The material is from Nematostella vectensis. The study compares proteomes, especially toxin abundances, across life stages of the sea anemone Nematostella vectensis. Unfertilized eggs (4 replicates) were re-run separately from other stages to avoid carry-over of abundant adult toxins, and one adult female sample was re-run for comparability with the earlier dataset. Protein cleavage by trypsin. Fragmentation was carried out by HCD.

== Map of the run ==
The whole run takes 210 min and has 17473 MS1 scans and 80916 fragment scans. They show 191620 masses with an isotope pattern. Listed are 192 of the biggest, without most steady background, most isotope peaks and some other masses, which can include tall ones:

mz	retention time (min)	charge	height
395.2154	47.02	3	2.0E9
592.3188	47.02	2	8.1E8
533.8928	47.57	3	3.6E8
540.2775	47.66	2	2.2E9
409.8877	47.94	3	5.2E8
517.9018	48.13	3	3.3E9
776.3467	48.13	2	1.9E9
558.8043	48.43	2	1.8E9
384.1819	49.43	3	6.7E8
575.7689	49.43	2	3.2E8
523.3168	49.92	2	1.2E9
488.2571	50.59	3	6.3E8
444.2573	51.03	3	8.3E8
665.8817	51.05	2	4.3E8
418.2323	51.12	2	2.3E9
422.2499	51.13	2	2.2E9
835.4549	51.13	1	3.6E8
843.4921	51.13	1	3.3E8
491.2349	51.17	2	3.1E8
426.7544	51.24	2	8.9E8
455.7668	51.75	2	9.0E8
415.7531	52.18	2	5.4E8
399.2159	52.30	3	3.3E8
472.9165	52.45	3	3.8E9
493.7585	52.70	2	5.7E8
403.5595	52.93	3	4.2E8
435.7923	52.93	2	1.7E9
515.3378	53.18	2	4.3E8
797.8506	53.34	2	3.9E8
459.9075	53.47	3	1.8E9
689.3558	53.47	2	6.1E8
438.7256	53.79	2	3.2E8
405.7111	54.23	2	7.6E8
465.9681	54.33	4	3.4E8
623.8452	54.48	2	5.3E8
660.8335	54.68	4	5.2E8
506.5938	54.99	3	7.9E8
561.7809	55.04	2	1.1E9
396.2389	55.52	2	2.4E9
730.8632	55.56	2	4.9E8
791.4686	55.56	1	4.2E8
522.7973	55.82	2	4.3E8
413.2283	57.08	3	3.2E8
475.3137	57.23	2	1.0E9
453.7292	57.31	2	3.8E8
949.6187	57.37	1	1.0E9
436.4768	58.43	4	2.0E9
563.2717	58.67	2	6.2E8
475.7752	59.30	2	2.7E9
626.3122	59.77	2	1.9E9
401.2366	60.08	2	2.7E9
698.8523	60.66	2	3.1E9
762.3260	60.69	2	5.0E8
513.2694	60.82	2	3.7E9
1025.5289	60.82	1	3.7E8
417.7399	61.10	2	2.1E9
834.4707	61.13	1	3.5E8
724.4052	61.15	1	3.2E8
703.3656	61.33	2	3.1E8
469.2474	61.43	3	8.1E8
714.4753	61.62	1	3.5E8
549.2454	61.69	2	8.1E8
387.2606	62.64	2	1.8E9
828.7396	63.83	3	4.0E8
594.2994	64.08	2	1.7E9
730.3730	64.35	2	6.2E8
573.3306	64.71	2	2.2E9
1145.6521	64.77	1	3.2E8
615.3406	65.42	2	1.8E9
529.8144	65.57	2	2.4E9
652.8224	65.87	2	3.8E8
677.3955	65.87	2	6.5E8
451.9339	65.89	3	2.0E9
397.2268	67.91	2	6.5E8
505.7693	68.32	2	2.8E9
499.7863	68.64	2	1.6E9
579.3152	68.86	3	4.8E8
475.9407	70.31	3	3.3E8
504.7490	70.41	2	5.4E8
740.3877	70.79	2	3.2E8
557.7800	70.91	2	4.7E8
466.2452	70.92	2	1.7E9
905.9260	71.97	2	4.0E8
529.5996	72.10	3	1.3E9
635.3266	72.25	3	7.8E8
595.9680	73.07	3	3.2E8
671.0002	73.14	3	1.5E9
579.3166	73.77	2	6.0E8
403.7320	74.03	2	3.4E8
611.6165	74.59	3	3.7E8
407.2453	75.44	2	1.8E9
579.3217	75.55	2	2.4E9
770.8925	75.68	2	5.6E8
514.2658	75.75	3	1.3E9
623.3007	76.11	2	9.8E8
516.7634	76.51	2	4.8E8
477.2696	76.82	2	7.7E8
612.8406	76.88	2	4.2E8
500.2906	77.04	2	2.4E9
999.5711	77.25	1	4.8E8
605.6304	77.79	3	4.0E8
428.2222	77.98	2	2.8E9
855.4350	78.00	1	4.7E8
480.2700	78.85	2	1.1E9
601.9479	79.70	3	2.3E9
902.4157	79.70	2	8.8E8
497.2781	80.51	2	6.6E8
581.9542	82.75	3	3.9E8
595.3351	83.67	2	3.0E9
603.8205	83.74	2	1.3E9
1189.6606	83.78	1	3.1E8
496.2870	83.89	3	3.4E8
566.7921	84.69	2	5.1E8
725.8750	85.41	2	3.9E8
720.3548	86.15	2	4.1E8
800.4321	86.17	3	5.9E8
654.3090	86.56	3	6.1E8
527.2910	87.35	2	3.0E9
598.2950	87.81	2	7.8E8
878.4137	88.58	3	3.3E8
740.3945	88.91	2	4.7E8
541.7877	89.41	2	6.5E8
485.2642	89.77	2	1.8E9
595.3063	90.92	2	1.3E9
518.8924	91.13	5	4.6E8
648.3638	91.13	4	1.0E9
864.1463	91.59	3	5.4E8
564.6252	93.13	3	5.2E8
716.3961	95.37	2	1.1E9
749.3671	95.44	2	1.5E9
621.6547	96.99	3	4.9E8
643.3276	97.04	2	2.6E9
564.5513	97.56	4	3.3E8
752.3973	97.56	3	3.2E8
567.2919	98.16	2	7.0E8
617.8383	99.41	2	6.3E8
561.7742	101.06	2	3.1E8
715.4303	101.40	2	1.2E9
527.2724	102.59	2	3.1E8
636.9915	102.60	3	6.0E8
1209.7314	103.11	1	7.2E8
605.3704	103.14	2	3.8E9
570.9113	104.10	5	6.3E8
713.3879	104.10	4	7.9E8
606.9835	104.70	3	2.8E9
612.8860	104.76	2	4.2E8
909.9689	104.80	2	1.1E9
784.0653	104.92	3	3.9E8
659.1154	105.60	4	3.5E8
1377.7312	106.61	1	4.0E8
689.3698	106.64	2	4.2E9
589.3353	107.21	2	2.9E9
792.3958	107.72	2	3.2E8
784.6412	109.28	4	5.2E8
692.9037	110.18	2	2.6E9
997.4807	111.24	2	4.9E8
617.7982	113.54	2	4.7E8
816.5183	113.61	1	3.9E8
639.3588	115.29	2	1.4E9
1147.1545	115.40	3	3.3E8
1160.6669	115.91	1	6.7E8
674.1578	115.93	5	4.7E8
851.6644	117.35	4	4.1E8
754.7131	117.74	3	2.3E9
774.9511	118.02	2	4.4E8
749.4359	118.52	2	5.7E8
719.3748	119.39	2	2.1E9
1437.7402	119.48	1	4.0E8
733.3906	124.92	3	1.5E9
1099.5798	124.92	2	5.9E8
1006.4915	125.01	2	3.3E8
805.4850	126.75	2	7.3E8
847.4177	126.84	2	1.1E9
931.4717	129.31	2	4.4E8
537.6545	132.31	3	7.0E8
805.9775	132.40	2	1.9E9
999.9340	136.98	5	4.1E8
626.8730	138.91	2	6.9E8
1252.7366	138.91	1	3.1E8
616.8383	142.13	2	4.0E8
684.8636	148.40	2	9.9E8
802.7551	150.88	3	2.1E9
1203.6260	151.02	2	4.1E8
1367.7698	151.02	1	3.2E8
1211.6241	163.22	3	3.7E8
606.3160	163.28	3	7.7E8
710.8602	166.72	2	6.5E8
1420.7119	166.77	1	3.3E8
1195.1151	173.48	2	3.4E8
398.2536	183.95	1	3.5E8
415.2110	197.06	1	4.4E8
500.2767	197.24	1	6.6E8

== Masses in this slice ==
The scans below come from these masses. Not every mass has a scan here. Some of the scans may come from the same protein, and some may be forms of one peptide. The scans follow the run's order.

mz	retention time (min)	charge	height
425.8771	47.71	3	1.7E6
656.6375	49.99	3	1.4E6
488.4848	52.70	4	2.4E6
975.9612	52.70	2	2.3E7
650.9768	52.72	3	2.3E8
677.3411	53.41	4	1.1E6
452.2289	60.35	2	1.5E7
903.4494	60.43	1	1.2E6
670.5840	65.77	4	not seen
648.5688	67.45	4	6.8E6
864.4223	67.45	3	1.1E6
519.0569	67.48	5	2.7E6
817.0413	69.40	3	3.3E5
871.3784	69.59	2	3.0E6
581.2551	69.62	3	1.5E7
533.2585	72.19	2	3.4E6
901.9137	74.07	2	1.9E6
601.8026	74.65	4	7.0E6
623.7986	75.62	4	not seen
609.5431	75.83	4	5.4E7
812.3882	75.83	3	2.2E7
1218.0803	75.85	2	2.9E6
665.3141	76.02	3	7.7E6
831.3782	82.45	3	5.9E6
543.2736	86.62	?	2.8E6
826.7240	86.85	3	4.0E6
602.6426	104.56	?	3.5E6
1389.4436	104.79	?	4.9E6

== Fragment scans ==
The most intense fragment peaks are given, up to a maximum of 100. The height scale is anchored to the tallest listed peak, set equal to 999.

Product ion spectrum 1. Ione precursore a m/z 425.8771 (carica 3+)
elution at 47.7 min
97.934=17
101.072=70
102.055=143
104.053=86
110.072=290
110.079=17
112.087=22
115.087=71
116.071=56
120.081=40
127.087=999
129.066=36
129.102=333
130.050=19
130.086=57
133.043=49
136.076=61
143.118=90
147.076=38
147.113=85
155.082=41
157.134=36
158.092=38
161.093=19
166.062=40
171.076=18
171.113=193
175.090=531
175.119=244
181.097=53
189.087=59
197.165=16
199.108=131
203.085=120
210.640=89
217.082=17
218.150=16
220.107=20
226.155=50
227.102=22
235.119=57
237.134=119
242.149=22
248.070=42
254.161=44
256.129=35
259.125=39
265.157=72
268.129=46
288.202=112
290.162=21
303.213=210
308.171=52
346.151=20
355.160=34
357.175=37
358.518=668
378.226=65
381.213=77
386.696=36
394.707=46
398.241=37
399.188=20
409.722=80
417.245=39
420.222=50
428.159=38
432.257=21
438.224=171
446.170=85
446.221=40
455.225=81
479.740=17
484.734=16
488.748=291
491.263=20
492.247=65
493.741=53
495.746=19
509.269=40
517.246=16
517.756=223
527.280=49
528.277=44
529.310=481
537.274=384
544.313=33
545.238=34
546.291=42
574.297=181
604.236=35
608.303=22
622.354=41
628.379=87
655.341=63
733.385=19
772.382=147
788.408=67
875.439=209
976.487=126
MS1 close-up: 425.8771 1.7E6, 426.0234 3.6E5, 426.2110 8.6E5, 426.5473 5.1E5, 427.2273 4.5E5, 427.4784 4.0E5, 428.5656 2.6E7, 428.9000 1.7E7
Peak annotations: 175.119 is y1; 303.213 is y2; 432.257 is y3; 529.310 is y4; 265.157 is y4^2+; 628.379 is y5; 788.408 is y6; 394.707 is y6^2+; 875.439 is y7; 438.224 is y7^2+; 976.487 is y8; 488.748 is y8^2+; 537.274 is y9^2+; 358.518 is y9^3+; 203.085 is b2; 158.092 is y1-NH3; 479.740 is y8-H2O^2+; 175.090 is a2; 446.170 is internal PTSC[Carbamidomethyl]; 545.238 is internal PTSC[Carbamidomethyl]V; 102.055 is E immonium; 104.053 is M immonium; 112.087 is R-NH3 immonium; 133.043 is C(cam) immonium
Assignment: AMPTSC[Carbamidomethyl]VPEKR
Estimated confidence: 0.99
Competing matches: -

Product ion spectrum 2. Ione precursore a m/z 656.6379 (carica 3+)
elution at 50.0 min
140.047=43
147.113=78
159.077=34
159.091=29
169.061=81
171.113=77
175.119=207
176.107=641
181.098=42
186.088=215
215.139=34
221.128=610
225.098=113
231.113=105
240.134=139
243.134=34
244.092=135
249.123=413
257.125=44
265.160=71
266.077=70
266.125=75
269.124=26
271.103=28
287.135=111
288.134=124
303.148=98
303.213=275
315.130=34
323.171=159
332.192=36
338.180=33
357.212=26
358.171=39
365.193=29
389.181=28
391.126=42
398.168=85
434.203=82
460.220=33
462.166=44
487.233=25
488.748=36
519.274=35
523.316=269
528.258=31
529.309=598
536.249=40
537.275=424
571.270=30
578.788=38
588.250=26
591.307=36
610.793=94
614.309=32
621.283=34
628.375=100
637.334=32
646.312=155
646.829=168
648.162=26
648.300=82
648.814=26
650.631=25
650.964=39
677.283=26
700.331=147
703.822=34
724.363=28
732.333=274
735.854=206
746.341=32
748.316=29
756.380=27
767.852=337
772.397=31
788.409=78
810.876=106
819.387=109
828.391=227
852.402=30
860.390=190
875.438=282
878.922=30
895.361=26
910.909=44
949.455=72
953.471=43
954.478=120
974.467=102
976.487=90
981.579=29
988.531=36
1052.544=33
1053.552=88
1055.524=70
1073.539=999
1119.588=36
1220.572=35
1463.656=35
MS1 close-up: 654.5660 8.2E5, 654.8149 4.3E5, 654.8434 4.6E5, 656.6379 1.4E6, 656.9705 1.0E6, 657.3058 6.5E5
Against scan 1, the neutral mass is about 692.28 Da heavier. The peaks in common include that scan's y4, y4^2+, y5, y6, y7, y8, y8^2+ and y9^2+. Moved by the same mass: scan 1's b2 to 895.361 (b9 here).
Peak annotations: 175.119 is y1; 303.213 is y2; 529.309 is y4; 265.160 is y4^2+; 628.375 is y5; 788.409 is y6; 875.438 is y7; 976.487 is y8; 488.748 is y8^2+; 1073.539 is y9; 537.275 is y9^2+; 1220.572 is y10; 610.793 is y10^2+; 646.312 is y11^2+; 703.822 is y12^2+; 1463.656 is y13; 732.333 is y13^2+; 767.852 is y14^2+; 860.390 is y16^2+; 910.909 is y17^2+; 249.123 is b2; 434.203 is b4; 677.283 is b7; 748.316 is b8; 895.361 is b9; 1055.524 is y9-H2O; 578.788 is y10-CH4SO^2+; 614.309 is y11-CH4SO^2+; 700.331 is y13-CH4SO^2+; 735.854 is y14-CH4SO^2+; 828.391 is y16-CH4SO^2+; 878.922 is y17-CH4SO^2+; 231.113 is b2-H2O; 288.134 is b3-H2O; 487.233 is b5-H2O; 221.128 is a2; 650.631 is precursor-H2O^3+; 650.964 is precursor-NH3^3+; 159.077 is internal TG; 186.088 is internal GQ; 244.092 is internal AGN[Deamidated]; 257.125 is internal GQA; 269.124 is internal TGQ-H2O; 287.135 is internal TGQ; 315.130 is internal AGN[Deamidated]A; 358.171 is internal TGQA; 391.126 is internal GN[Deamidated]AM[Oxidation]
Assignment: FTGQAGN[Deamidated]AM[Oxidation]PTSC[Carbamidomethyl]VPEKR
Estimated confidence: 0.99
Competing matches: -

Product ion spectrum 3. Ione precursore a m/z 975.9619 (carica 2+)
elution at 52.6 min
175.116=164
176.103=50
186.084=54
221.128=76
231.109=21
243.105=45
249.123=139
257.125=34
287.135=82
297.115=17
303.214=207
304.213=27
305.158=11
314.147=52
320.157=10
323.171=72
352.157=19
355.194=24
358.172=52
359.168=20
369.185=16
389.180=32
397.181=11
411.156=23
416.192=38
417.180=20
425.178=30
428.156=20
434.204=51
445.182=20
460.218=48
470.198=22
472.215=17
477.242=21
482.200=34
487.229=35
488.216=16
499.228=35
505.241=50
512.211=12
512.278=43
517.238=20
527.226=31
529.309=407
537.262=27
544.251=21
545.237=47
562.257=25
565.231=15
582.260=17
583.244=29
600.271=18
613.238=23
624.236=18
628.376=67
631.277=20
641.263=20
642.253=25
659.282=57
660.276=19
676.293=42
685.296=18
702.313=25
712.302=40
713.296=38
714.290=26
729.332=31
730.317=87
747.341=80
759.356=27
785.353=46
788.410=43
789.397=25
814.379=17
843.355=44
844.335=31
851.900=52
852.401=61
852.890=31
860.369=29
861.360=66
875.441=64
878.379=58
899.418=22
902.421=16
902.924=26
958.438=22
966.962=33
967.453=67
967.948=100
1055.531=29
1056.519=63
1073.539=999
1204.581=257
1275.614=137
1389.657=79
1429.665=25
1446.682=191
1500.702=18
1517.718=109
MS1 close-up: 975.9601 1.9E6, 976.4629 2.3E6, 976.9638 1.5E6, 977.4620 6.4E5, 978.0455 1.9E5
Against scan 1, this peptide measures about 675.30 Da heavier. The peaks in common include that scan's y1, y2, y4, y5, y6 and y7. Moved by the same mass: scan 1's b2 to 878.379 (b9 here).
Peak annotations: 175.116 is y1; 303.214 is y2; 529.309 is y4; 628.376 is y5; 788.410 is y6; 875.441 is y7; 1073.539 is y9; 1204.581 is y10; 1275.614 is y11; 1389.657 is y12; 1446.682 is y13; 1517.718 is y14; 759.356 is y14^2+; 851.900 is y16^2+; 902.421 is y17^2+; 249.123 is b2; 434.204 is b4; 505.241 is b5; 562.257 is b6; 747.341 is b8; 878.379 is b9; 512.278 is y4-NH3; 1055.531 is y9-H2O; 1056.519 is y9-NH3; 1429.665 is y13-NH3; 1500.702 is y14-NH3; 814.379 is y15-H2O^2+; 231.109 is b2-H2O; 416.192 is b4-H2O; 417.180 is b4-NH3; 487.229 is b5-H2O; 488.216 is b5-NH3; 544.251 is b6-H2O; 545.237 is b6-NH3; 659.282 is b7-NH3; 729.332 is b8-H2O; 730.317 is b8-NH3; 860.369 is b9-H2O; 861.360 is b9-NH3; 221.128 is a2; 477.242 is a5; 966.962 is precursor-H2O^2+; 967.453 is precursor-NH3^2+; 257.125 is internal GQA; 287.135 is internal TGQ; 314.147 is internal GQAG; 355.194 is internal PEK; 358.172 is internal TGQA; 852.401 is y16^2+ 13C; 902.924 is y17^2+ 13C; 967.948 is precursor-NH3^2+ 13C
Assignment: FTGQAGNAMPTSC[Carbamidomethyl]VPEKR
Estimated confidence: 0.99
Competing matches: -

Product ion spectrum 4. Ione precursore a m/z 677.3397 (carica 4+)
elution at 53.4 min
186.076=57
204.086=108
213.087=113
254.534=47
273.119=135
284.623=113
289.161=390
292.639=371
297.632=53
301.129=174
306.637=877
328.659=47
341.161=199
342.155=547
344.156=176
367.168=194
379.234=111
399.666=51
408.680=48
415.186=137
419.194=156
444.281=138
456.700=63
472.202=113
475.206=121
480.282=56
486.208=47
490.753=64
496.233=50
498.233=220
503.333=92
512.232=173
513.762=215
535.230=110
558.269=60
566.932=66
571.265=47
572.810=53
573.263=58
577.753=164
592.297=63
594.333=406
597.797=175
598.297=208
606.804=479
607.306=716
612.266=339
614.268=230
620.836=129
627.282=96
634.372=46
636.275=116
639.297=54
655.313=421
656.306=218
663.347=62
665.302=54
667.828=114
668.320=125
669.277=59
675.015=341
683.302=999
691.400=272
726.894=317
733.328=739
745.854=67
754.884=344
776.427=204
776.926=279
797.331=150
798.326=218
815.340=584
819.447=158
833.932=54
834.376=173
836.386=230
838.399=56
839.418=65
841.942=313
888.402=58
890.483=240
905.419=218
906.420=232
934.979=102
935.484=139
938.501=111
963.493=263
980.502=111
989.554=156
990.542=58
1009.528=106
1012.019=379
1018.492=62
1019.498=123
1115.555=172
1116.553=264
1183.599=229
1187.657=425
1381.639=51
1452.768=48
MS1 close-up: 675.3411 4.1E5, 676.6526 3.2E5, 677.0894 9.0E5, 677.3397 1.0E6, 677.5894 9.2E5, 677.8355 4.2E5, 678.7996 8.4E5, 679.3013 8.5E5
Peak annotations: 503.333 is y4; 634.372 is y5; 691.400 is y6; 819.447 is y7; 890.483 is y8; 989.554 is y9; 1187.657 is y11; 594.333 is y11^2+; 1452.768 is y14; 726.894 is y14^2+; 776.427 is y15^2+; 841.942 is y16^2+; 934.979 is y17^2+; 963.493 is y18^2+; 1012.019 is y19^2+; 675.015 is y19^3+; 475.206 is b4; 612.266 is b5; 306.637 is b5^2+; 683.302 is b6; 342.155 is b6^2+; 419.194 is b8^2+; 512.232 is b9^2+; 577.753 is b10^2+; 627.282 is b11^2+; 1381.639 is b13; 297.632 is b5-H2O^2+; 665.302 is b6-H2O; 655.313 is a6; 341.161 is internal PGW; 472.202 is internal PGWM; 571.265 is internal PGWMV; 776.926 is y15^2+ 13C; 935.484 is y17^2+ 13C
Assignment: RC[Carbamidomethyl]GTHAPGWMVGAHPTVAQGMVTRK picked at isotope +1
Estimated confidence: 0.90
Competing matches: -

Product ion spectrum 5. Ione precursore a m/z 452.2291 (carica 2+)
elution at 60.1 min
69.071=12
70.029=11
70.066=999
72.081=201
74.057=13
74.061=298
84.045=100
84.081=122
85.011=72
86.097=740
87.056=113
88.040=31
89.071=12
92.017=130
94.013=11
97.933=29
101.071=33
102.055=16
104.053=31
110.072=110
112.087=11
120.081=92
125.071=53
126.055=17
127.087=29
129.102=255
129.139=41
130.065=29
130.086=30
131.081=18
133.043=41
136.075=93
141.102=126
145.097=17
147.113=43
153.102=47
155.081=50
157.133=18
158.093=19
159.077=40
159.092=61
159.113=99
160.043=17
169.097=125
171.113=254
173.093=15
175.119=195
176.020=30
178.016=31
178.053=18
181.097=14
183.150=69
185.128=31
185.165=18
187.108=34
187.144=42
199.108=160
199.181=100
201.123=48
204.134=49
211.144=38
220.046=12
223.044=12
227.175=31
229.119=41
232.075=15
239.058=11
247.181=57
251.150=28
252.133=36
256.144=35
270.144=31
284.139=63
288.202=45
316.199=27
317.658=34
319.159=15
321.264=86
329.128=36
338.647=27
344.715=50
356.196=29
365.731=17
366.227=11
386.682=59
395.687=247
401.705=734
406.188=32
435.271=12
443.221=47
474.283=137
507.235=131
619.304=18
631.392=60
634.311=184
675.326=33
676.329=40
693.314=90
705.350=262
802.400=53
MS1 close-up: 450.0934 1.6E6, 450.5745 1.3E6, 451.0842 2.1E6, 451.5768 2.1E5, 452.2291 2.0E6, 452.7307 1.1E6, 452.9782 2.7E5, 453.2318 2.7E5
Peak annotations: 175.119 is y1; 288.202 is y2; 474.283 is y3; 634.311 is y4; 317.658 is y4^2+; 705.350 is y5; 802.400 is y6; 401.705 is y6^2+; 199.108 is b2; 270.144 is b3; 158.093 is y1-NH3; 181.097 is b2-H2O; 252.133 is b3-H2O; 74.061 is a1; 171.113 is a2; 443.221 is precursor-H2O^2+; 141.102 is internal PA-CO; 169.097 is internal PA; 232.075 is internal AC[Carbamidomethyl]; 329.128 is internal PAC[Carbamidomethyl]; 70.066 is P immonium; 86.097 is L/I immonium; 112.087 is R-NH3 immonium; 133.043 is C(cam) immonium; 159.092 is W immonium
Assignment: TPAC[Carbamidomethyl]WLR
Estimated confidence: 0.99
Competing matches: -

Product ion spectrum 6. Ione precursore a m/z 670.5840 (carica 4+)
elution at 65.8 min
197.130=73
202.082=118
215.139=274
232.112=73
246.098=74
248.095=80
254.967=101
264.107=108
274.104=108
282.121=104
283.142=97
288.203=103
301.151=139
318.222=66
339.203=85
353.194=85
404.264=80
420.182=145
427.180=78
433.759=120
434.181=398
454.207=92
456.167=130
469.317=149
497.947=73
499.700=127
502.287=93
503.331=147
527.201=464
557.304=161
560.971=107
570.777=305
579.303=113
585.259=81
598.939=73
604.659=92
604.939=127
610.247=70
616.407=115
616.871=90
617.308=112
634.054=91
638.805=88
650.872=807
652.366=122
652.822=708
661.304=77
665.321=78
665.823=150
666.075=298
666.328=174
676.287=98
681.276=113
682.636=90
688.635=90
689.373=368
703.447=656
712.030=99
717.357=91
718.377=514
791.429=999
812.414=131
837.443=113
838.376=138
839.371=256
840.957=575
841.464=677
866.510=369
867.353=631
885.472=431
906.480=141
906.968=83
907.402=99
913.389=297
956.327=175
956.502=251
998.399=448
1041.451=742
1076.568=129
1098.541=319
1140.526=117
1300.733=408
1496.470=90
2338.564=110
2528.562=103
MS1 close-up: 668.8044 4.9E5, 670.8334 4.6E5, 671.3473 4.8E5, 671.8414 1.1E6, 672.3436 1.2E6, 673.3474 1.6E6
Peak annotations: 404.264 is y3; 503.331 is y4; 616.407 is y5; 703.447 is y6; 866.510 is y7; 433.759 is y7^2+; 502.287 is y8^2+; 1300.733 is y11; 650.872 is y11^2+; 791.429 is y14^2+; 840.957 is y15^2+; 560.971 is y15^3+; 906.480 is y16^2+; 604.659 is y16^3+; 1076.568 is y19^2+; 456.167 is b4; 527.201 is b5; 264.107 is b5^2+; 681.276 is b7; 867.353 is b8; 434.181 is b8^2+; 998.399 is b9; 499.700 is b9^2+; 838.376 is b16^2+; 604.939 is b17^3+; 665.823 is precursor-H2O^4+; 666.075 is precursor-NH3^4+; 282.121 is internal GSH; 666.328 is precursor-NH3^4+ 13C; 841.464 is y15^2+ 13C
Assignment: C[Carbamidomethyl]GTHAPGWMVGSHPSLHYSLVTRK picked at isotope +1
Estimated confidence: 0.99
Competing matches: -

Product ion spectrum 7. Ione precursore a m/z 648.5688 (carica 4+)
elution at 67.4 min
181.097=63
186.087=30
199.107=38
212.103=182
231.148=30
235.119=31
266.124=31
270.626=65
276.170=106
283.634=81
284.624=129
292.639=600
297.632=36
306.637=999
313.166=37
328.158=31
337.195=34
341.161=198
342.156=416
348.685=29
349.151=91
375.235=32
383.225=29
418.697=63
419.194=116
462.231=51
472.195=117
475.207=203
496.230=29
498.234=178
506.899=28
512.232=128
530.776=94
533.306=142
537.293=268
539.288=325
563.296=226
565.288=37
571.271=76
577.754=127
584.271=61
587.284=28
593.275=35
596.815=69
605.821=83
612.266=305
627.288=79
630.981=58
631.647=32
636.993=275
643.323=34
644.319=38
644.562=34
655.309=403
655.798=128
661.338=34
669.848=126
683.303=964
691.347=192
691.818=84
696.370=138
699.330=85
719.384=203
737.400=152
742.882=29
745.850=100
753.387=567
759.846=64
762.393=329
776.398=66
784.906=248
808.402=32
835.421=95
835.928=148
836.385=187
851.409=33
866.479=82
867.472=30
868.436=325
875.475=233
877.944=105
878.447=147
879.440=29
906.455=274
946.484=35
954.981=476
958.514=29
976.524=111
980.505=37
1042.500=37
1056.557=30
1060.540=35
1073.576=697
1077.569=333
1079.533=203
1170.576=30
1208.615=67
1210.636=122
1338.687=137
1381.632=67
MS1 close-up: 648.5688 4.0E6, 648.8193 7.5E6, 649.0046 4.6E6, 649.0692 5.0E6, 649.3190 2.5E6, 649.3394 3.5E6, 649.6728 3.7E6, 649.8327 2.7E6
Peak annotations: 276.170 is y2; 375.235 is y3; 563.296 is y5; 762.393 is y7; 875.475 is y8; 976.524 is y9; 1073.576 is y10; 537.293 is y10^2+; 1210.636 is y11; 605.821 is y11^2+; 1338.687 is y13; 669.848 is y13^2+; 719.384 is y14^2+; 784.906 is y15^2+; 877.944 is y16^2+; 906.455 is y17^2+; 954.981 is y18^2+; 636.993 is y18^3+; 475.207 is b4; 612.266 is b5; 306.637 is b5^2+; 683.303 is b6; 342.156 is b6^2+; 419.194 is b8^2+; 512.232 is b9^2+; 577.754 is b10^2+; 627.288 is b11^2+; 655.798 is b12^2+; 1381.632 is b13; 759.846 is b14^2+; 506.899 is b14^3+; 958.514 is y9-H2O; 1056.557 is y10-NH3; 596.815 is y11-H2O^2+; 661.338 is y13-NH3^2+; 776.398 is y15-NH3^2+; 297.632 is b5-H2O^2+; 584.271 is a5; 655.309 is a6; 181.097 is internal PT-H2O; 186.087 is internal QG; 199.107 is internal PT; 235.119 is internal HP; 266.124 is internal GAH; 341.161 is internal PGW; 571.271 is internal PGWMV; 878.447 is y16^2+ 13C
Assignment: RC[Carbamidomethyl]GTHAPGWMVGAHPTLAQGMVTR
Estimated confidence: 0.99
Competing matches: -

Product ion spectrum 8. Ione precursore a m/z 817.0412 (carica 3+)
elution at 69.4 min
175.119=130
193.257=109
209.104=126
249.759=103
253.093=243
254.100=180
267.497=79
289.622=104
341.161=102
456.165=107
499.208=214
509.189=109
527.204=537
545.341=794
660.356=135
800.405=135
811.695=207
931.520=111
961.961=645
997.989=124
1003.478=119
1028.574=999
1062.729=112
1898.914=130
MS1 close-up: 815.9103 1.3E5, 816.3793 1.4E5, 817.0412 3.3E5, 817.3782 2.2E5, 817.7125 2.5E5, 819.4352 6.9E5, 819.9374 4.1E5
Peak annotations: 175.119 is y1; 545.341 is y5; 931.520 is y9; 1028.574 is y10; 961.961 is y18^2+; 456.165 is b4; 527.204 is b5; 509.189 is b5-H2O; 499.208 is a5; 209.104 is internal HA; 341.161 is internal PGW
Assignment: C[Carbamidomethyl]GTHAPGWMDGNHPTVADGIVTR
Estimated confidence: 0.90
Competing matches: -

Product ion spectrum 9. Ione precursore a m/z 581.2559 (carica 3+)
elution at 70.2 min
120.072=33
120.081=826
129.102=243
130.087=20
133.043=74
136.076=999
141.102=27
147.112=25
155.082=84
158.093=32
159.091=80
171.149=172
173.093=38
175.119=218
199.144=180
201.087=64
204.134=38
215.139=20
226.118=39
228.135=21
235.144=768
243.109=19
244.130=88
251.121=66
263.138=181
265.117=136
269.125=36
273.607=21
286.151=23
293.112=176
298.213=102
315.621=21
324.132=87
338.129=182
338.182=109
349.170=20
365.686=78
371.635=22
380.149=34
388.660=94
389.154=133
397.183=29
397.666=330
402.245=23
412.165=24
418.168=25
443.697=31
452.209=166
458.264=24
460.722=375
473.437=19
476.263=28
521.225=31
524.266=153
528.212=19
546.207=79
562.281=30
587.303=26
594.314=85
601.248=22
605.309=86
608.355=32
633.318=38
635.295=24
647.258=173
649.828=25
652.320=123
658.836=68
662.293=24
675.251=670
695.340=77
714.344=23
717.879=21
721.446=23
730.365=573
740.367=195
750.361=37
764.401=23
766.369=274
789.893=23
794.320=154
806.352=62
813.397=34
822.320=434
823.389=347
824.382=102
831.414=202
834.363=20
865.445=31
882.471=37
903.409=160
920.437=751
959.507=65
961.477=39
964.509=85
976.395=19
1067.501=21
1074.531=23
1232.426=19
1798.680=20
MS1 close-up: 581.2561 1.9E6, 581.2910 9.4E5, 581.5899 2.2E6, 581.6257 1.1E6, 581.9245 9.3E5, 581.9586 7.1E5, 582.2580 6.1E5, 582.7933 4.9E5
Peak annotations: 175.119 is y1; 338.182 is y2; 524.266 is y3; 652.320 is y4; 766.369 is y5; 823.389 is y6; 920.437 is y7; 460.722 is y7^2+; 1067.501 is y8; 546.207 is b4; 273.607 is b4^2+; 675.251 is b5; 338.129 is b5^2+; 822.320 is b6; 976.395 is b8; 158.093 is y1-NH3; 635.295 is y4-NH3; 806.352 is y6-NH3; 903.409 is y7-NH3; 452.209 is y7-NH3^2+; 133.043 is a1; 647.258 is a5; 794.320 is a6; 155.082 is internal PG; 243.109 is internal NQ; 269.125 is internal PGN; 397.183 is internal PGNQ; 120.081 is F immonium; 136.076 is Y immonium; 159.091 is W immonium
Assignment: C[Carbamidomethyl]DRNEFPGNQWYR
Estimated confidence: 0.99
Competing matches: -

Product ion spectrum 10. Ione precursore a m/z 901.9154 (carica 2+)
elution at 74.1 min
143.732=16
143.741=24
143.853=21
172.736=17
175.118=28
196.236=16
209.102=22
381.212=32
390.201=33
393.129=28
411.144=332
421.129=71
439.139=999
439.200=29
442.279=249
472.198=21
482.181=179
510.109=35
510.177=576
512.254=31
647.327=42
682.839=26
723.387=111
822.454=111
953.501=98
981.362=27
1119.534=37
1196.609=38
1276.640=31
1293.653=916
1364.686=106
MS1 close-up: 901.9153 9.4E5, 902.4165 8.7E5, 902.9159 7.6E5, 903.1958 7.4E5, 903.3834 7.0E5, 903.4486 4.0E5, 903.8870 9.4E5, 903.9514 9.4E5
Peak annotations: 175.118 is y1; 442.279 is y4; 723.387 is y7; 822.454 is y8; 953.501 is y9; 1196.609 is y11; 1293.653 is y12; 647.327 is y12^2+; 1364.686 is y13; 682.839 is y13^2+; 439.139 is b4; 510.177 is b5; 981.362 is b9; 1276.640 is y12-NH3; 421.129 is b4-H2O; 482.181 is b9-H2O^2+; 411.144 is a4; 209.102 is internal HA; 472.198 is internal PGWM
Assignment: C[Pyro-carbamidomethyl]GTHAPGWMVGSHPGLR
Estimated confidence: 0.70
Competing matches: something else (0.30)

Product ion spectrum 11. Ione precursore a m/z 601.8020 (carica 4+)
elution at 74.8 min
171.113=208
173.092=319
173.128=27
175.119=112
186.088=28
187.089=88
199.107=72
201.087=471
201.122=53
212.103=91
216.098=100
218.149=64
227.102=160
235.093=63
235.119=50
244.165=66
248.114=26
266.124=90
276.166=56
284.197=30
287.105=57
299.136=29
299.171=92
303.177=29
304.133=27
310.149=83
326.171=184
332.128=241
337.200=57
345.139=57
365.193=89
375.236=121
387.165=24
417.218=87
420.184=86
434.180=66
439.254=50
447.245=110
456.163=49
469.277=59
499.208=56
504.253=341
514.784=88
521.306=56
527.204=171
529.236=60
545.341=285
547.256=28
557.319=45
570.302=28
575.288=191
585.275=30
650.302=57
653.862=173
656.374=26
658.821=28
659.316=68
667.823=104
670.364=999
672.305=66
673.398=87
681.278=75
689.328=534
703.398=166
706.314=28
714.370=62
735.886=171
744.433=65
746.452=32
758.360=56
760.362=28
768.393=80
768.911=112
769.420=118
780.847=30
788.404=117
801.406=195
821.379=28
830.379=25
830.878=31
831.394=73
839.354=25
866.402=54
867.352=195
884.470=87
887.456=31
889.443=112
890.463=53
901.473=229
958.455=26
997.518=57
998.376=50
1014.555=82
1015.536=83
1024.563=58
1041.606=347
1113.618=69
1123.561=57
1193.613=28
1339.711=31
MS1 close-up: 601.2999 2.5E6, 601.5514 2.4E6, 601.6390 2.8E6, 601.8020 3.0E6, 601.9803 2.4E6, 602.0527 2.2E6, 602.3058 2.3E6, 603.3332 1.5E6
Peak annotations: 175.119 is y1; 276.166 is y2; 375.236 is y3; 545.341 is y5; 673.398 is y6; 337.200 is y6^2+; 744.433 is y7; 1041.606 is y10; 521.306 is y10^2+; 653.862 is y13^2+; 703.398 is y14^2+; 768.911 is y15^2+; 890.463 is y17^2+; 456.163 is b4; 527.204 is b5; 681.278 is b7; 867.352 is b8; 434.180 is b8^2+; 780.847 is b15^2+; 830.379 is b16^2+; 656.374 is y6-NH3; 1024.563 is y10-NH3; 821.379 is b16-H2O^2+; 499.208 is a5; 266.124 is internal GAH; 299.171 is internal VAQ; 310.149 is internal THA; 365.193 is internal VGAH; 769.420 is y15^2+ 13C; 830.878 is b16^2+ 13C
Assignment: C[Carbamidomethyl]GTHAPGWMVGAHPTVAQGLVTR picked at isotope +1
Estimated confidence: 0.98
Competing matches: -

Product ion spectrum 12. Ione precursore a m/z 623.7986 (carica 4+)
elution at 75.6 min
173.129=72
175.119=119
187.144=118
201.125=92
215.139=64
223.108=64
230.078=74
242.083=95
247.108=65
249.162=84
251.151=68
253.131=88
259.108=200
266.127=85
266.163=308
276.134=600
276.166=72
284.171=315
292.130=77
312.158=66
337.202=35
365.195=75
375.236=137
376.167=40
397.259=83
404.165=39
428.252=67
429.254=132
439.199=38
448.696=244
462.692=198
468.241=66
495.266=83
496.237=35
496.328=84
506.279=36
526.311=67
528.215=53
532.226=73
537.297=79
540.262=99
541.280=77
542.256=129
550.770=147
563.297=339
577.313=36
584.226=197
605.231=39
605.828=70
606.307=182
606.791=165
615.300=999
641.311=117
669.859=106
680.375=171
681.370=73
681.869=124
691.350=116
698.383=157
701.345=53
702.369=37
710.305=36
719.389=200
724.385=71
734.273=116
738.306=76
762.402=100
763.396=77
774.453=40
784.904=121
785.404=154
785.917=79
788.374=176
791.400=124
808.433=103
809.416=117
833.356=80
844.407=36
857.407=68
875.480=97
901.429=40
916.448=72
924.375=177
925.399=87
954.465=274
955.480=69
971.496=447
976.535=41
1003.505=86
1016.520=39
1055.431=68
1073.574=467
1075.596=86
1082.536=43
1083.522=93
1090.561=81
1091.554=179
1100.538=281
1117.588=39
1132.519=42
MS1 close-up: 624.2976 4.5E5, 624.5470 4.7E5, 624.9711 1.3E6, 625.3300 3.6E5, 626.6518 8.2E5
Compared with scan 7, this peptide measures about 99.08 Da lighter. Shared peaks include that scan's y8, y9, y10, y10^2+, y11^2+, y13^2+, y14^2+ and y15^2+. Moved by the same mass, divided by the ion's charge: that scan's b6 to 584.226 (b5 here), b9^2+ to 462.692 (b8^2+ here), b10^2+ to 528.215 (b9^2+ here), b14^2+ to 710.305 (b13^2+ here).
Peak annotations: 175.119 is y1; 276.166 is y2; 375.236 is y3; 506.279 is y4; 563.297 is y5; 691.350 is y6; 762.402 is y7; 875.480 is y8; 976.535 is y9; 1073.574 is y10; 537.297 is y10^2+; 605.828 is y11^2+; 669.859 is y13^2+; 719.389 is y14^2+; 784.904 is y15^2+; 584.226 is b5; 738.306 is b7; 924.375 is b8; 462.692 is b8^2+; 1055.431 is b9; 528.215 is b9^2+; 710.305 is b13^2+; 901.429 is b17^2+; 266.127 is internal GAH; 365.195 is internal VGAH; 785.404 is y15^2+ 13C
Assignment: C[Carbamidomethyl]GTH[Carbamidomethyl]APGWMVGAHPTLAQGMVTR
Estimated confidence: 0.55
Competing matches: [Carbamidomethyl]-C[Carbamidomethyl]GTHAPGWMVGAHPTLAQGMVTR (0.15); something else (0.30)

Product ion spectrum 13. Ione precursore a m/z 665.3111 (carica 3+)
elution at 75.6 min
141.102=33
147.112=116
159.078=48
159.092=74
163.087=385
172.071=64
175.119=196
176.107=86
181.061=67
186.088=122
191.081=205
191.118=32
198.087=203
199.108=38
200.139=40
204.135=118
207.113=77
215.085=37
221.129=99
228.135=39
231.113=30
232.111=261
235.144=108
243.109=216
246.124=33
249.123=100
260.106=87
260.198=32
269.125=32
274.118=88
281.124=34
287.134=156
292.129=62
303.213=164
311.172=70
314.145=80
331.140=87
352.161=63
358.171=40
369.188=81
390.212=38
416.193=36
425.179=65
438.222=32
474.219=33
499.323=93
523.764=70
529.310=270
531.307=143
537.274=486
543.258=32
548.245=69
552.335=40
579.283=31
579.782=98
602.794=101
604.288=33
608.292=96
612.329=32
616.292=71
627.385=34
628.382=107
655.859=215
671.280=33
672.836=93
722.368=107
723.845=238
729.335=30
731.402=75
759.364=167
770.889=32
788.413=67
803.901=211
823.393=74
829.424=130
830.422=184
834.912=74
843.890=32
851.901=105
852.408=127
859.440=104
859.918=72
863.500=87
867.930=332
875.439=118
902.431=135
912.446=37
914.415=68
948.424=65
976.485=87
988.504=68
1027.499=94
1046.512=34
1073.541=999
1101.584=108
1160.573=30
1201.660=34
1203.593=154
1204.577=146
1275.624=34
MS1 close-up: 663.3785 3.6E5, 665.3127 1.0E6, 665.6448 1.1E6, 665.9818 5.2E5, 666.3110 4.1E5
Against scan 3, this peptide measures about 43.00 Da heavier. Shared peaks include that scan's y6, y7, y9, y10, y11, y14^2+, y16^2+ and y17^2+. Moved by the same mass: that scan's b2 to 292.129, b5 to 548.245.
Peak annotations: 175.119 is y1; 303.213 is y2; 529.310 is y4; 628.382 is y5; 788.413 is y6; 875.439 is y7; 438.222 is y7^2+; 976.485 is y8; 1073.541 is y9; 537.274 is y9^2+; 1204.577 is y10; 602.794 is y10^2+; 1275.624 is y11; 723.845 is y13^2+; 759.364 is y14^2+; 823.393 is y15^2+; 851.901 is y16^2+; 902.431 is y17^2+; 191.081 is b1; 292.129 is b2; 548.245 is b5; 274.118 is b2-H2O; 331.140 is b3-H2O; 163.087 is a1; 159.078 is internal TG; 172.071 is internal GN; 186.088 is internal GQ; 199.108 is internal PT; 232.111 is internal C[Carbamidomethyl]V-CO; 243.109 is internal AGN; 260.106 is internal C[Carbamidomethyl]V; 269.125 is internal TGQ-H2O; 287.134 is internal TGQ; 314.145 is internal GQAG; 358.171 is internal TGQA; 852.408 is y16^2+ 13C
Assignment: [Carbamyl]-FTGQAGNAMPTSC[Carbamidomethyl]VPEKR
Estimated confidence: 0.90
Competing matches: -

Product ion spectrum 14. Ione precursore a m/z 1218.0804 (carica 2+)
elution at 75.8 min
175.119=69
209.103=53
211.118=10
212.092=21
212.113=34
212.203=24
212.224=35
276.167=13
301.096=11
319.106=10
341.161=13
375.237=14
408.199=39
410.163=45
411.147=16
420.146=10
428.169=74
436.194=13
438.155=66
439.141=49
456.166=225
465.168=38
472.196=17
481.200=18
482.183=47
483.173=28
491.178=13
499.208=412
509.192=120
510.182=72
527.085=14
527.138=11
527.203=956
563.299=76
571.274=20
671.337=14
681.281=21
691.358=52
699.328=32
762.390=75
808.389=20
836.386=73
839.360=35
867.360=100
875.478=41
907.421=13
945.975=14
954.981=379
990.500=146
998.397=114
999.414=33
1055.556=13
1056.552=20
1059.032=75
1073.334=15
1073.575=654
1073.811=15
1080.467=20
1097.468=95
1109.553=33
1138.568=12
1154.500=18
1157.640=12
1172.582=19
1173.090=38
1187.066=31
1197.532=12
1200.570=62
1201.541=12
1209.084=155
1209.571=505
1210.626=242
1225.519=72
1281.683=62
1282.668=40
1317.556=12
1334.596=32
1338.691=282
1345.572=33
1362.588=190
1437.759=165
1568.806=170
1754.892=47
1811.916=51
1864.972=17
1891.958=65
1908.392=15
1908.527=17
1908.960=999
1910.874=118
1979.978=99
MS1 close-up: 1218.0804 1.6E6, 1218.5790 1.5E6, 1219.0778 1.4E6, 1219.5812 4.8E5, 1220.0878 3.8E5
Against scan 7, the neutral mass is about 156.10 Da lighter. Recurring here: that scan's y3, y5, y7, y8, y10, y11, y13 and y18^2+. Shifted by that mass: scan 7's b4 to 319.106 (b3 here), b5 to 456.166 (b4 here), b6 to 527.203 (b5 here), b13 to 1225.519 (b12 here).
Peak annotations: 175.119 is y1; 276.167 is y2; 375.237 is y3; 563.299 is y5; 691.358 is y6; 762.390 is y7; 875.478 is y8; 1073.575 is y10; 1210.626 is y11; 1281.683 is y12; 1338.691 is y13; 1437.759 is y14; 1568.806 is y15; 1754.892 is y16; 1811.916 is y17; 1908.960 is y18; 954.981 is y18^2+; 1979.978 is y19; 990.500 is y19^2+; 1059.032 is y20^2+; 1109.553 is y21^2+; 319.106 is b3; 456.166 is b4; 527.203 is b5; 681.281 is b7; 867.360 is b8; 998.397 is b9; 1097.468 is b10; 1154.500 is b11; 1225.519 is b12; 1362.588 is b13; 1055.556 is y10-H2O; 1056.552 is y10-NH3; 1891.958 is y18-NH3; 945.975 is y18-H2O^2+; 301.096 is b3-H2O; 438.155 is b4-H2O; 509.192 is b5-H2O; 428.169 is a4; 499.208 is a5; 839.360 is a8; 1197.532 is a12; 1334.596 is a13; 1209.084 is precursor-H2O^2+; 1209.571 is precursor-NH3^2+; 209.103 is internal HA; 341.161 is internal PGW; 571.274 is internal PGWMV
Assignment: C[Carbamidomethyl]GTHAPGWMVGAHPTLAQGMVTR
Estimated confidence: 0.99
Competing matches: -

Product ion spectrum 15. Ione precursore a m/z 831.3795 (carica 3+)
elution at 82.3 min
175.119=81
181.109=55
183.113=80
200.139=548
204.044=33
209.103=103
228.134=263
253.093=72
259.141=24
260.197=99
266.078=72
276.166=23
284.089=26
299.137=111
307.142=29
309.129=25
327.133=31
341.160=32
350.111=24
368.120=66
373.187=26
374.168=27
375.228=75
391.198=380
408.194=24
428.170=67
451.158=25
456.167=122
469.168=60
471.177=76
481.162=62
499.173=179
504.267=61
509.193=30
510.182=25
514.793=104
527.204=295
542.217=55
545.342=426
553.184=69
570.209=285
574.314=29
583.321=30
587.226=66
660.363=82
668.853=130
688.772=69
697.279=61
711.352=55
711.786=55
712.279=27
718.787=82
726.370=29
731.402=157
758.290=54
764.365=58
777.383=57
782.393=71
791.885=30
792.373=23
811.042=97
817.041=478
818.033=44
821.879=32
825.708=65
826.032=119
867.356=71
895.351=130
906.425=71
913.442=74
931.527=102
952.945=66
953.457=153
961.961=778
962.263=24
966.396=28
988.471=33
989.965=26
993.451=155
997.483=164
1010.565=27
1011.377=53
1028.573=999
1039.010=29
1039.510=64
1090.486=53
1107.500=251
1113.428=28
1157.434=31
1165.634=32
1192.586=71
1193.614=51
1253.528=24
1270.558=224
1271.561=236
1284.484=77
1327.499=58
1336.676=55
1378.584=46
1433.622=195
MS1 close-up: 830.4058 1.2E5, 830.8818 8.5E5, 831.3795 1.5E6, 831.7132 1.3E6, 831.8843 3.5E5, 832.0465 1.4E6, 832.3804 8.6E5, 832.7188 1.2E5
Against scan 8, this peptide measures about 43.01 Da heavier. The peaks in common include that scan's y1, y5, y9, y10 and y18^2+. Moved by the same mass: scan 8's b4 to 499.173, b5 to 570.209.
Peak annotations: 175.119 is y1; 276.166 is y2; 545.342 is y5; 660.363 is y6; 731.402 is y7; 931.527 is y9; 1028.573 is y10; 514.793 is y10^2+; 1165.634 is y11; 583.321 is y11^2+; 668.853 is y13^2+; 726.370 is y14^2+; 791.885 is y15^2+; 913.442 is y17^2+; 961.961 is y18^2+; 997.483 is y19^2+; 204.044 is b1; 499.173 is b4; 570.209 is b5; 1327.499 is b12; 259.141 is y2-NH3; 1010.565 is y10-H2O; 574.314 is y11-H2O^2+; 953.457 is y18-NH3^2+; 988.471 is y19-H2O^2+; 481.162 is b4-H2O; 471.177 is a4; 542.217 is a5; 825.708 is precursor-NH3^3+; 181.109 is internal HA-CO; 209.103 is internal HA; 309.129 is internal GNH; 341.160 is internal PGW; 587.226 is internal PGWMD
Assignment: [Carbamyl]-C[Carbamidomethyl]GTHAPGWMDGNHPTVADGIVTR
Estimated confidence: 0.80
Competing matches: something else (0.20)

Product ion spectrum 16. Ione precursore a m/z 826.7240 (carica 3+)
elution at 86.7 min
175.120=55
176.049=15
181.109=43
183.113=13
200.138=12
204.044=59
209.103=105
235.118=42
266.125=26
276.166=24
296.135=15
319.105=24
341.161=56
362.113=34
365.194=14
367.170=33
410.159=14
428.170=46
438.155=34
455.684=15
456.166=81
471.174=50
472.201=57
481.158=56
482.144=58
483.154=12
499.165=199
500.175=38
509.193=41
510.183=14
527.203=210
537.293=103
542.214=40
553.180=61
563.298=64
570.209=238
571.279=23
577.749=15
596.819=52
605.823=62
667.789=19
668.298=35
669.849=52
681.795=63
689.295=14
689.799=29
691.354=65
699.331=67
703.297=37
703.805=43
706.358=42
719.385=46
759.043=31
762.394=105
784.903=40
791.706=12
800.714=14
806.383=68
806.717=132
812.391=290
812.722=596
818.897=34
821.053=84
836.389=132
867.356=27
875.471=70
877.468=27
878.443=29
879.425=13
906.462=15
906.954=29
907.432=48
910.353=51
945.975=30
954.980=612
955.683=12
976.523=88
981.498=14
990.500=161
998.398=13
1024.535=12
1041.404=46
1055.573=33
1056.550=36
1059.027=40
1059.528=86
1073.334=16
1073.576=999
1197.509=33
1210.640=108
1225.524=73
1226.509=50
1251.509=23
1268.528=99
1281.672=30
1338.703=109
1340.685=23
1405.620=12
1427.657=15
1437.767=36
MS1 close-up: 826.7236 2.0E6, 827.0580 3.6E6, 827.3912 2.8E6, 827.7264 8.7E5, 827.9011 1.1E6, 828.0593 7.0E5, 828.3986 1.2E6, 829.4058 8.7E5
Against scan 14, the neutral mass is about 43.00 Da heavier. The peaks in common include that scan's y10, y11, y12, y13, y14, y18^2+, y19^2+ and y20^2+. Moved by the same mass: that scan's b3 to 362.113, b4 to 499.165, b5 to 570.209, b8 to 910.353, b9 to 1041.404.
Peak annotations: 175.120 is y1; 276.166 is y2; 563.298 is y5; 691.354 is y6; 762.394 is y7; 875.471 is y8; 976.523 is y9; 1073.576 is y10; 537.293 is y10^2+; 1210.640 is y11; 605.823 is y11^2+; 1281.672 is y12; 1338.703 is y13; 669.849 is y13^2+; 1437.767 is y14; 719.385 is y14^2+; 784.903 is y15^2+; 906.462 is y17^2+; 954.980 is y18^2+; 990.500 is y19^2+; 1059.027 is y20^2+; 706.358 is y20^3+; 759.043 is y22^3+; 204.044 is b1; 362.113 is b3; 499.165 is b4; 570.209 is b5; 910.353 is b8; 455.684 is b8^2+; 1041.404 is b9; 1268.528 is b12; 703.297 is b13^2+; 1055.573 is y10-H2O; 1056.550 is y10-NH3; 596.819 is y11-H2O^2+; 945.975 is y18-H2O^2+; 981.498 is y19-H2O^2+; 481.158 is b4-H2O; 176.049 is a1; 471.174 is a4; 542.214 is a5; 821.053 is precursor-NH3^3+; 181.109 is internal HA-CO; 209.103 is internal HA; 235.118 is internal HP; 266.125 is internal GAH; 296.135 is internal GTH; 341.161 is internal PGW; 365.194 is internal VGAH; 367.170 is internal GTHA; 472.201 is internal PGWM; 1059.528 is y20^2+ 13C
Assignment: [Carbamyl]-C[Carbamidomethyl]GTHAPGWMVGAHPTLAQGMVTR
Estimated confidence: 0.85
Competing matches: something else (0.15)

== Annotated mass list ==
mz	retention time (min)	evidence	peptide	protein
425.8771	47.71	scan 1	AMPTSC[Carbamidomethyl]VPEKR	a variant or close relative of UMOD/GP2/OIT3-like D8C domain-containing protein (A7RPI2)
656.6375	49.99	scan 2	FTGQAGN[Deamidated]AM[Oxidation]PTSC[Carbamidomethyl]VPEKR	a variant or close relative of UMOD/GP2/OIT3-like D8C domain-containing protein (A7RPI2)
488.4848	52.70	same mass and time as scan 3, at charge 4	FTGQAGNAMPTSC[Carbamidomethyl]VPEKR	a variant or close relative of UMOD/GP2/OIT3-like D8C domain-containing protein (A7RPI2)
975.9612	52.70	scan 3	FTGQAGNAMPTSC[Carbamidomethyl]VPEKR	a variant or close relative of UMOD/GP2/OIT3-like D8C domain-containing protein (A7RPI2)
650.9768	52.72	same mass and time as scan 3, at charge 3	FTGQAGNAMPTSC[Carbamidomethyl]VPEKR	a variant or close relative of UMOD/GP2/OIT3-like D8C domain-containing protein (A7RPI2)
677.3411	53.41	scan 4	RC[Carbamidomethyl]GTHAPGWMVGAHPTVAQGMVTRK picked at isotope +1	UMOD/GP2/OIT3-like D8C domain-containing protein (A7RPI2)
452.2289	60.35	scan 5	TPAC[Carbamidomethyl]WLR	a variant or close relative of UMOD/GP2/OIT3-like D8C domain-containing protein (A7RPI2)
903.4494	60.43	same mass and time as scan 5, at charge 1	TPAC[Carbamidomethyl]WLR	a variant or close relative of UMOD/GP2/OIT3-like D8C domain-containing protein (A7RPI2)
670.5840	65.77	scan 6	C[Carbamidomethyl]GTHAPGWMVGSHPSLHYSLVTRK picked at isotope +1	a variant or close relative of UMOD/GP2/OIT3-like D8C domain-containing protein (A7RPI2)
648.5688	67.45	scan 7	RC[Carbamidomethyl]GTHAPGWMVGAHPTLAQGMVTR	a variant or close relative of UMOD/GP2/OIT3-like D8C domain-containing protein (A7RPI2)
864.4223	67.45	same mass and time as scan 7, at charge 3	RC[Carbamidomethyl]GTHAPGWMVGAHPTLAQGMVTR	a variant or close relative of UMOD/GP2/OIT3-like D8C domain-containing protein (A7RPI2)
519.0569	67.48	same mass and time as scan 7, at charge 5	RC[Carbamidomethyl]GTHAPGWMVGAHPTLAQGMVTR	a variant or close relative of UMOD/GP2/OIT3-like D8C domain-containing protein (A7RPI2)
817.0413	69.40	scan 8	C[Carbamidomethyl]GTHAPGWMDGNHPTVADGIVTR	a variant or close relative of UMOD/GP2/OIT3-like D8C domain-containing protein (A7RPI2)
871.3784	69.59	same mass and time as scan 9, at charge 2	C[Carbamidomethyl]DRNEFPGNQWYR	a variant or close relative of UMOD/GP2/OIT3-like D8C domain-containing protein (A7RPI2)
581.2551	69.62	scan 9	C[Carbamidomethyl]DRNEFPGNQWYR	a variant or close relative of UMOD/GP2/OIT3-like D8C domain-containing protein (A7RPI2)
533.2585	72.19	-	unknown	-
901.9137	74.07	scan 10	C[Pyro-carbamidomethyl]GTHAPGWMVGSHPGLR (uncertain)	a variant or close relative of UMOD/GP2/OIT3-like D8C domain-containing protein (A7RPI2), if the peptide is right
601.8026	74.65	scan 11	C[Carbamidomethyl]GTHAPGWMVGAHPTVAQGLVTR picked at isotope +1	a variant or close relative of UMOD/GP2/OIT3-like D8C domain-containing protein (A7RPI2)
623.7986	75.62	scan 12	C[Carbamidomethyl]GTH[Carbamidomethyl]APGWMVGAHPTLAQGMVTR (uncertain)	a variant or close relative of UMOD/GP2/OIT3-like D8C domain-containing protein (A7RPI2), if the peptide is right
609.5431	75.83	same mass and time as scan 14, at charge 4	C[Carbamidomethyl]GTHAPGWMVGAHPTLAQGMVTR	a variant or close relative of UMOD/GP2/OIT3-like D8C domain-containing protein (A7RPI2)
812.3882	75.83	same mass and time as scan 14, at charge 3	C[Carbamidomethyl]GTHAPGWMVGAHPTLAQGMVTR	a variant or close relative of UMOD/GP2/OIT3-like D8C domain-containing protein (A7RPI2)
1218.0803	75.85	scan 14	C[Carbamidomethyl]GTHAPGWMVGAHPTLAQGMVTR	a variant or close relative of UMOD/GP2/OIT3-like D8C domain-containing protein (A7RPI2)
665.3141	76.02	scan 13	[Carbamyl]-FTGQAGNAMPTSC[Carbamidomethyl]VPEKR	a variant or close relative of UMOD/GP2/OIT3-like D8C domain-containing protein (A7RPI2)
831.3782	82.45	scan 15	[Carbamyl]-C[Carbamidomethyl]GTHAPGWMDGNHPTVADGIVTR (uncertain)	a variant or close relative of UMOD/GP2/OIT3-like D8C domain-containing protein (A7RPI2), if the peptide is right
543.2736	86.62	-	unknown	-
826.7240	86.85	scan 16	[Carbamyl]-C[Carbamidomethyl]GTHAPGWMVGAHPTLAQGMVTR	a variant or close relative of UMOD/GP2/OIT3-like D8C domain-containing protein (A7RPI2)
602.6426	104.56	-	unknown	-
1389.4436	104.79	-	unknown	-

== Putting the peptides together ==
- Scans 1, 2, 3, 4, 5, 6, 7, 8, 9, 11, 13, 14 and 16: 10 peptides of UMOD/GP2/OIT3-like D8C domain-containing protein (NEMVEDRAFT_v1g200164, A7RPI2) or of its close relatives. Scans 10, 12 and 15 may belong here too.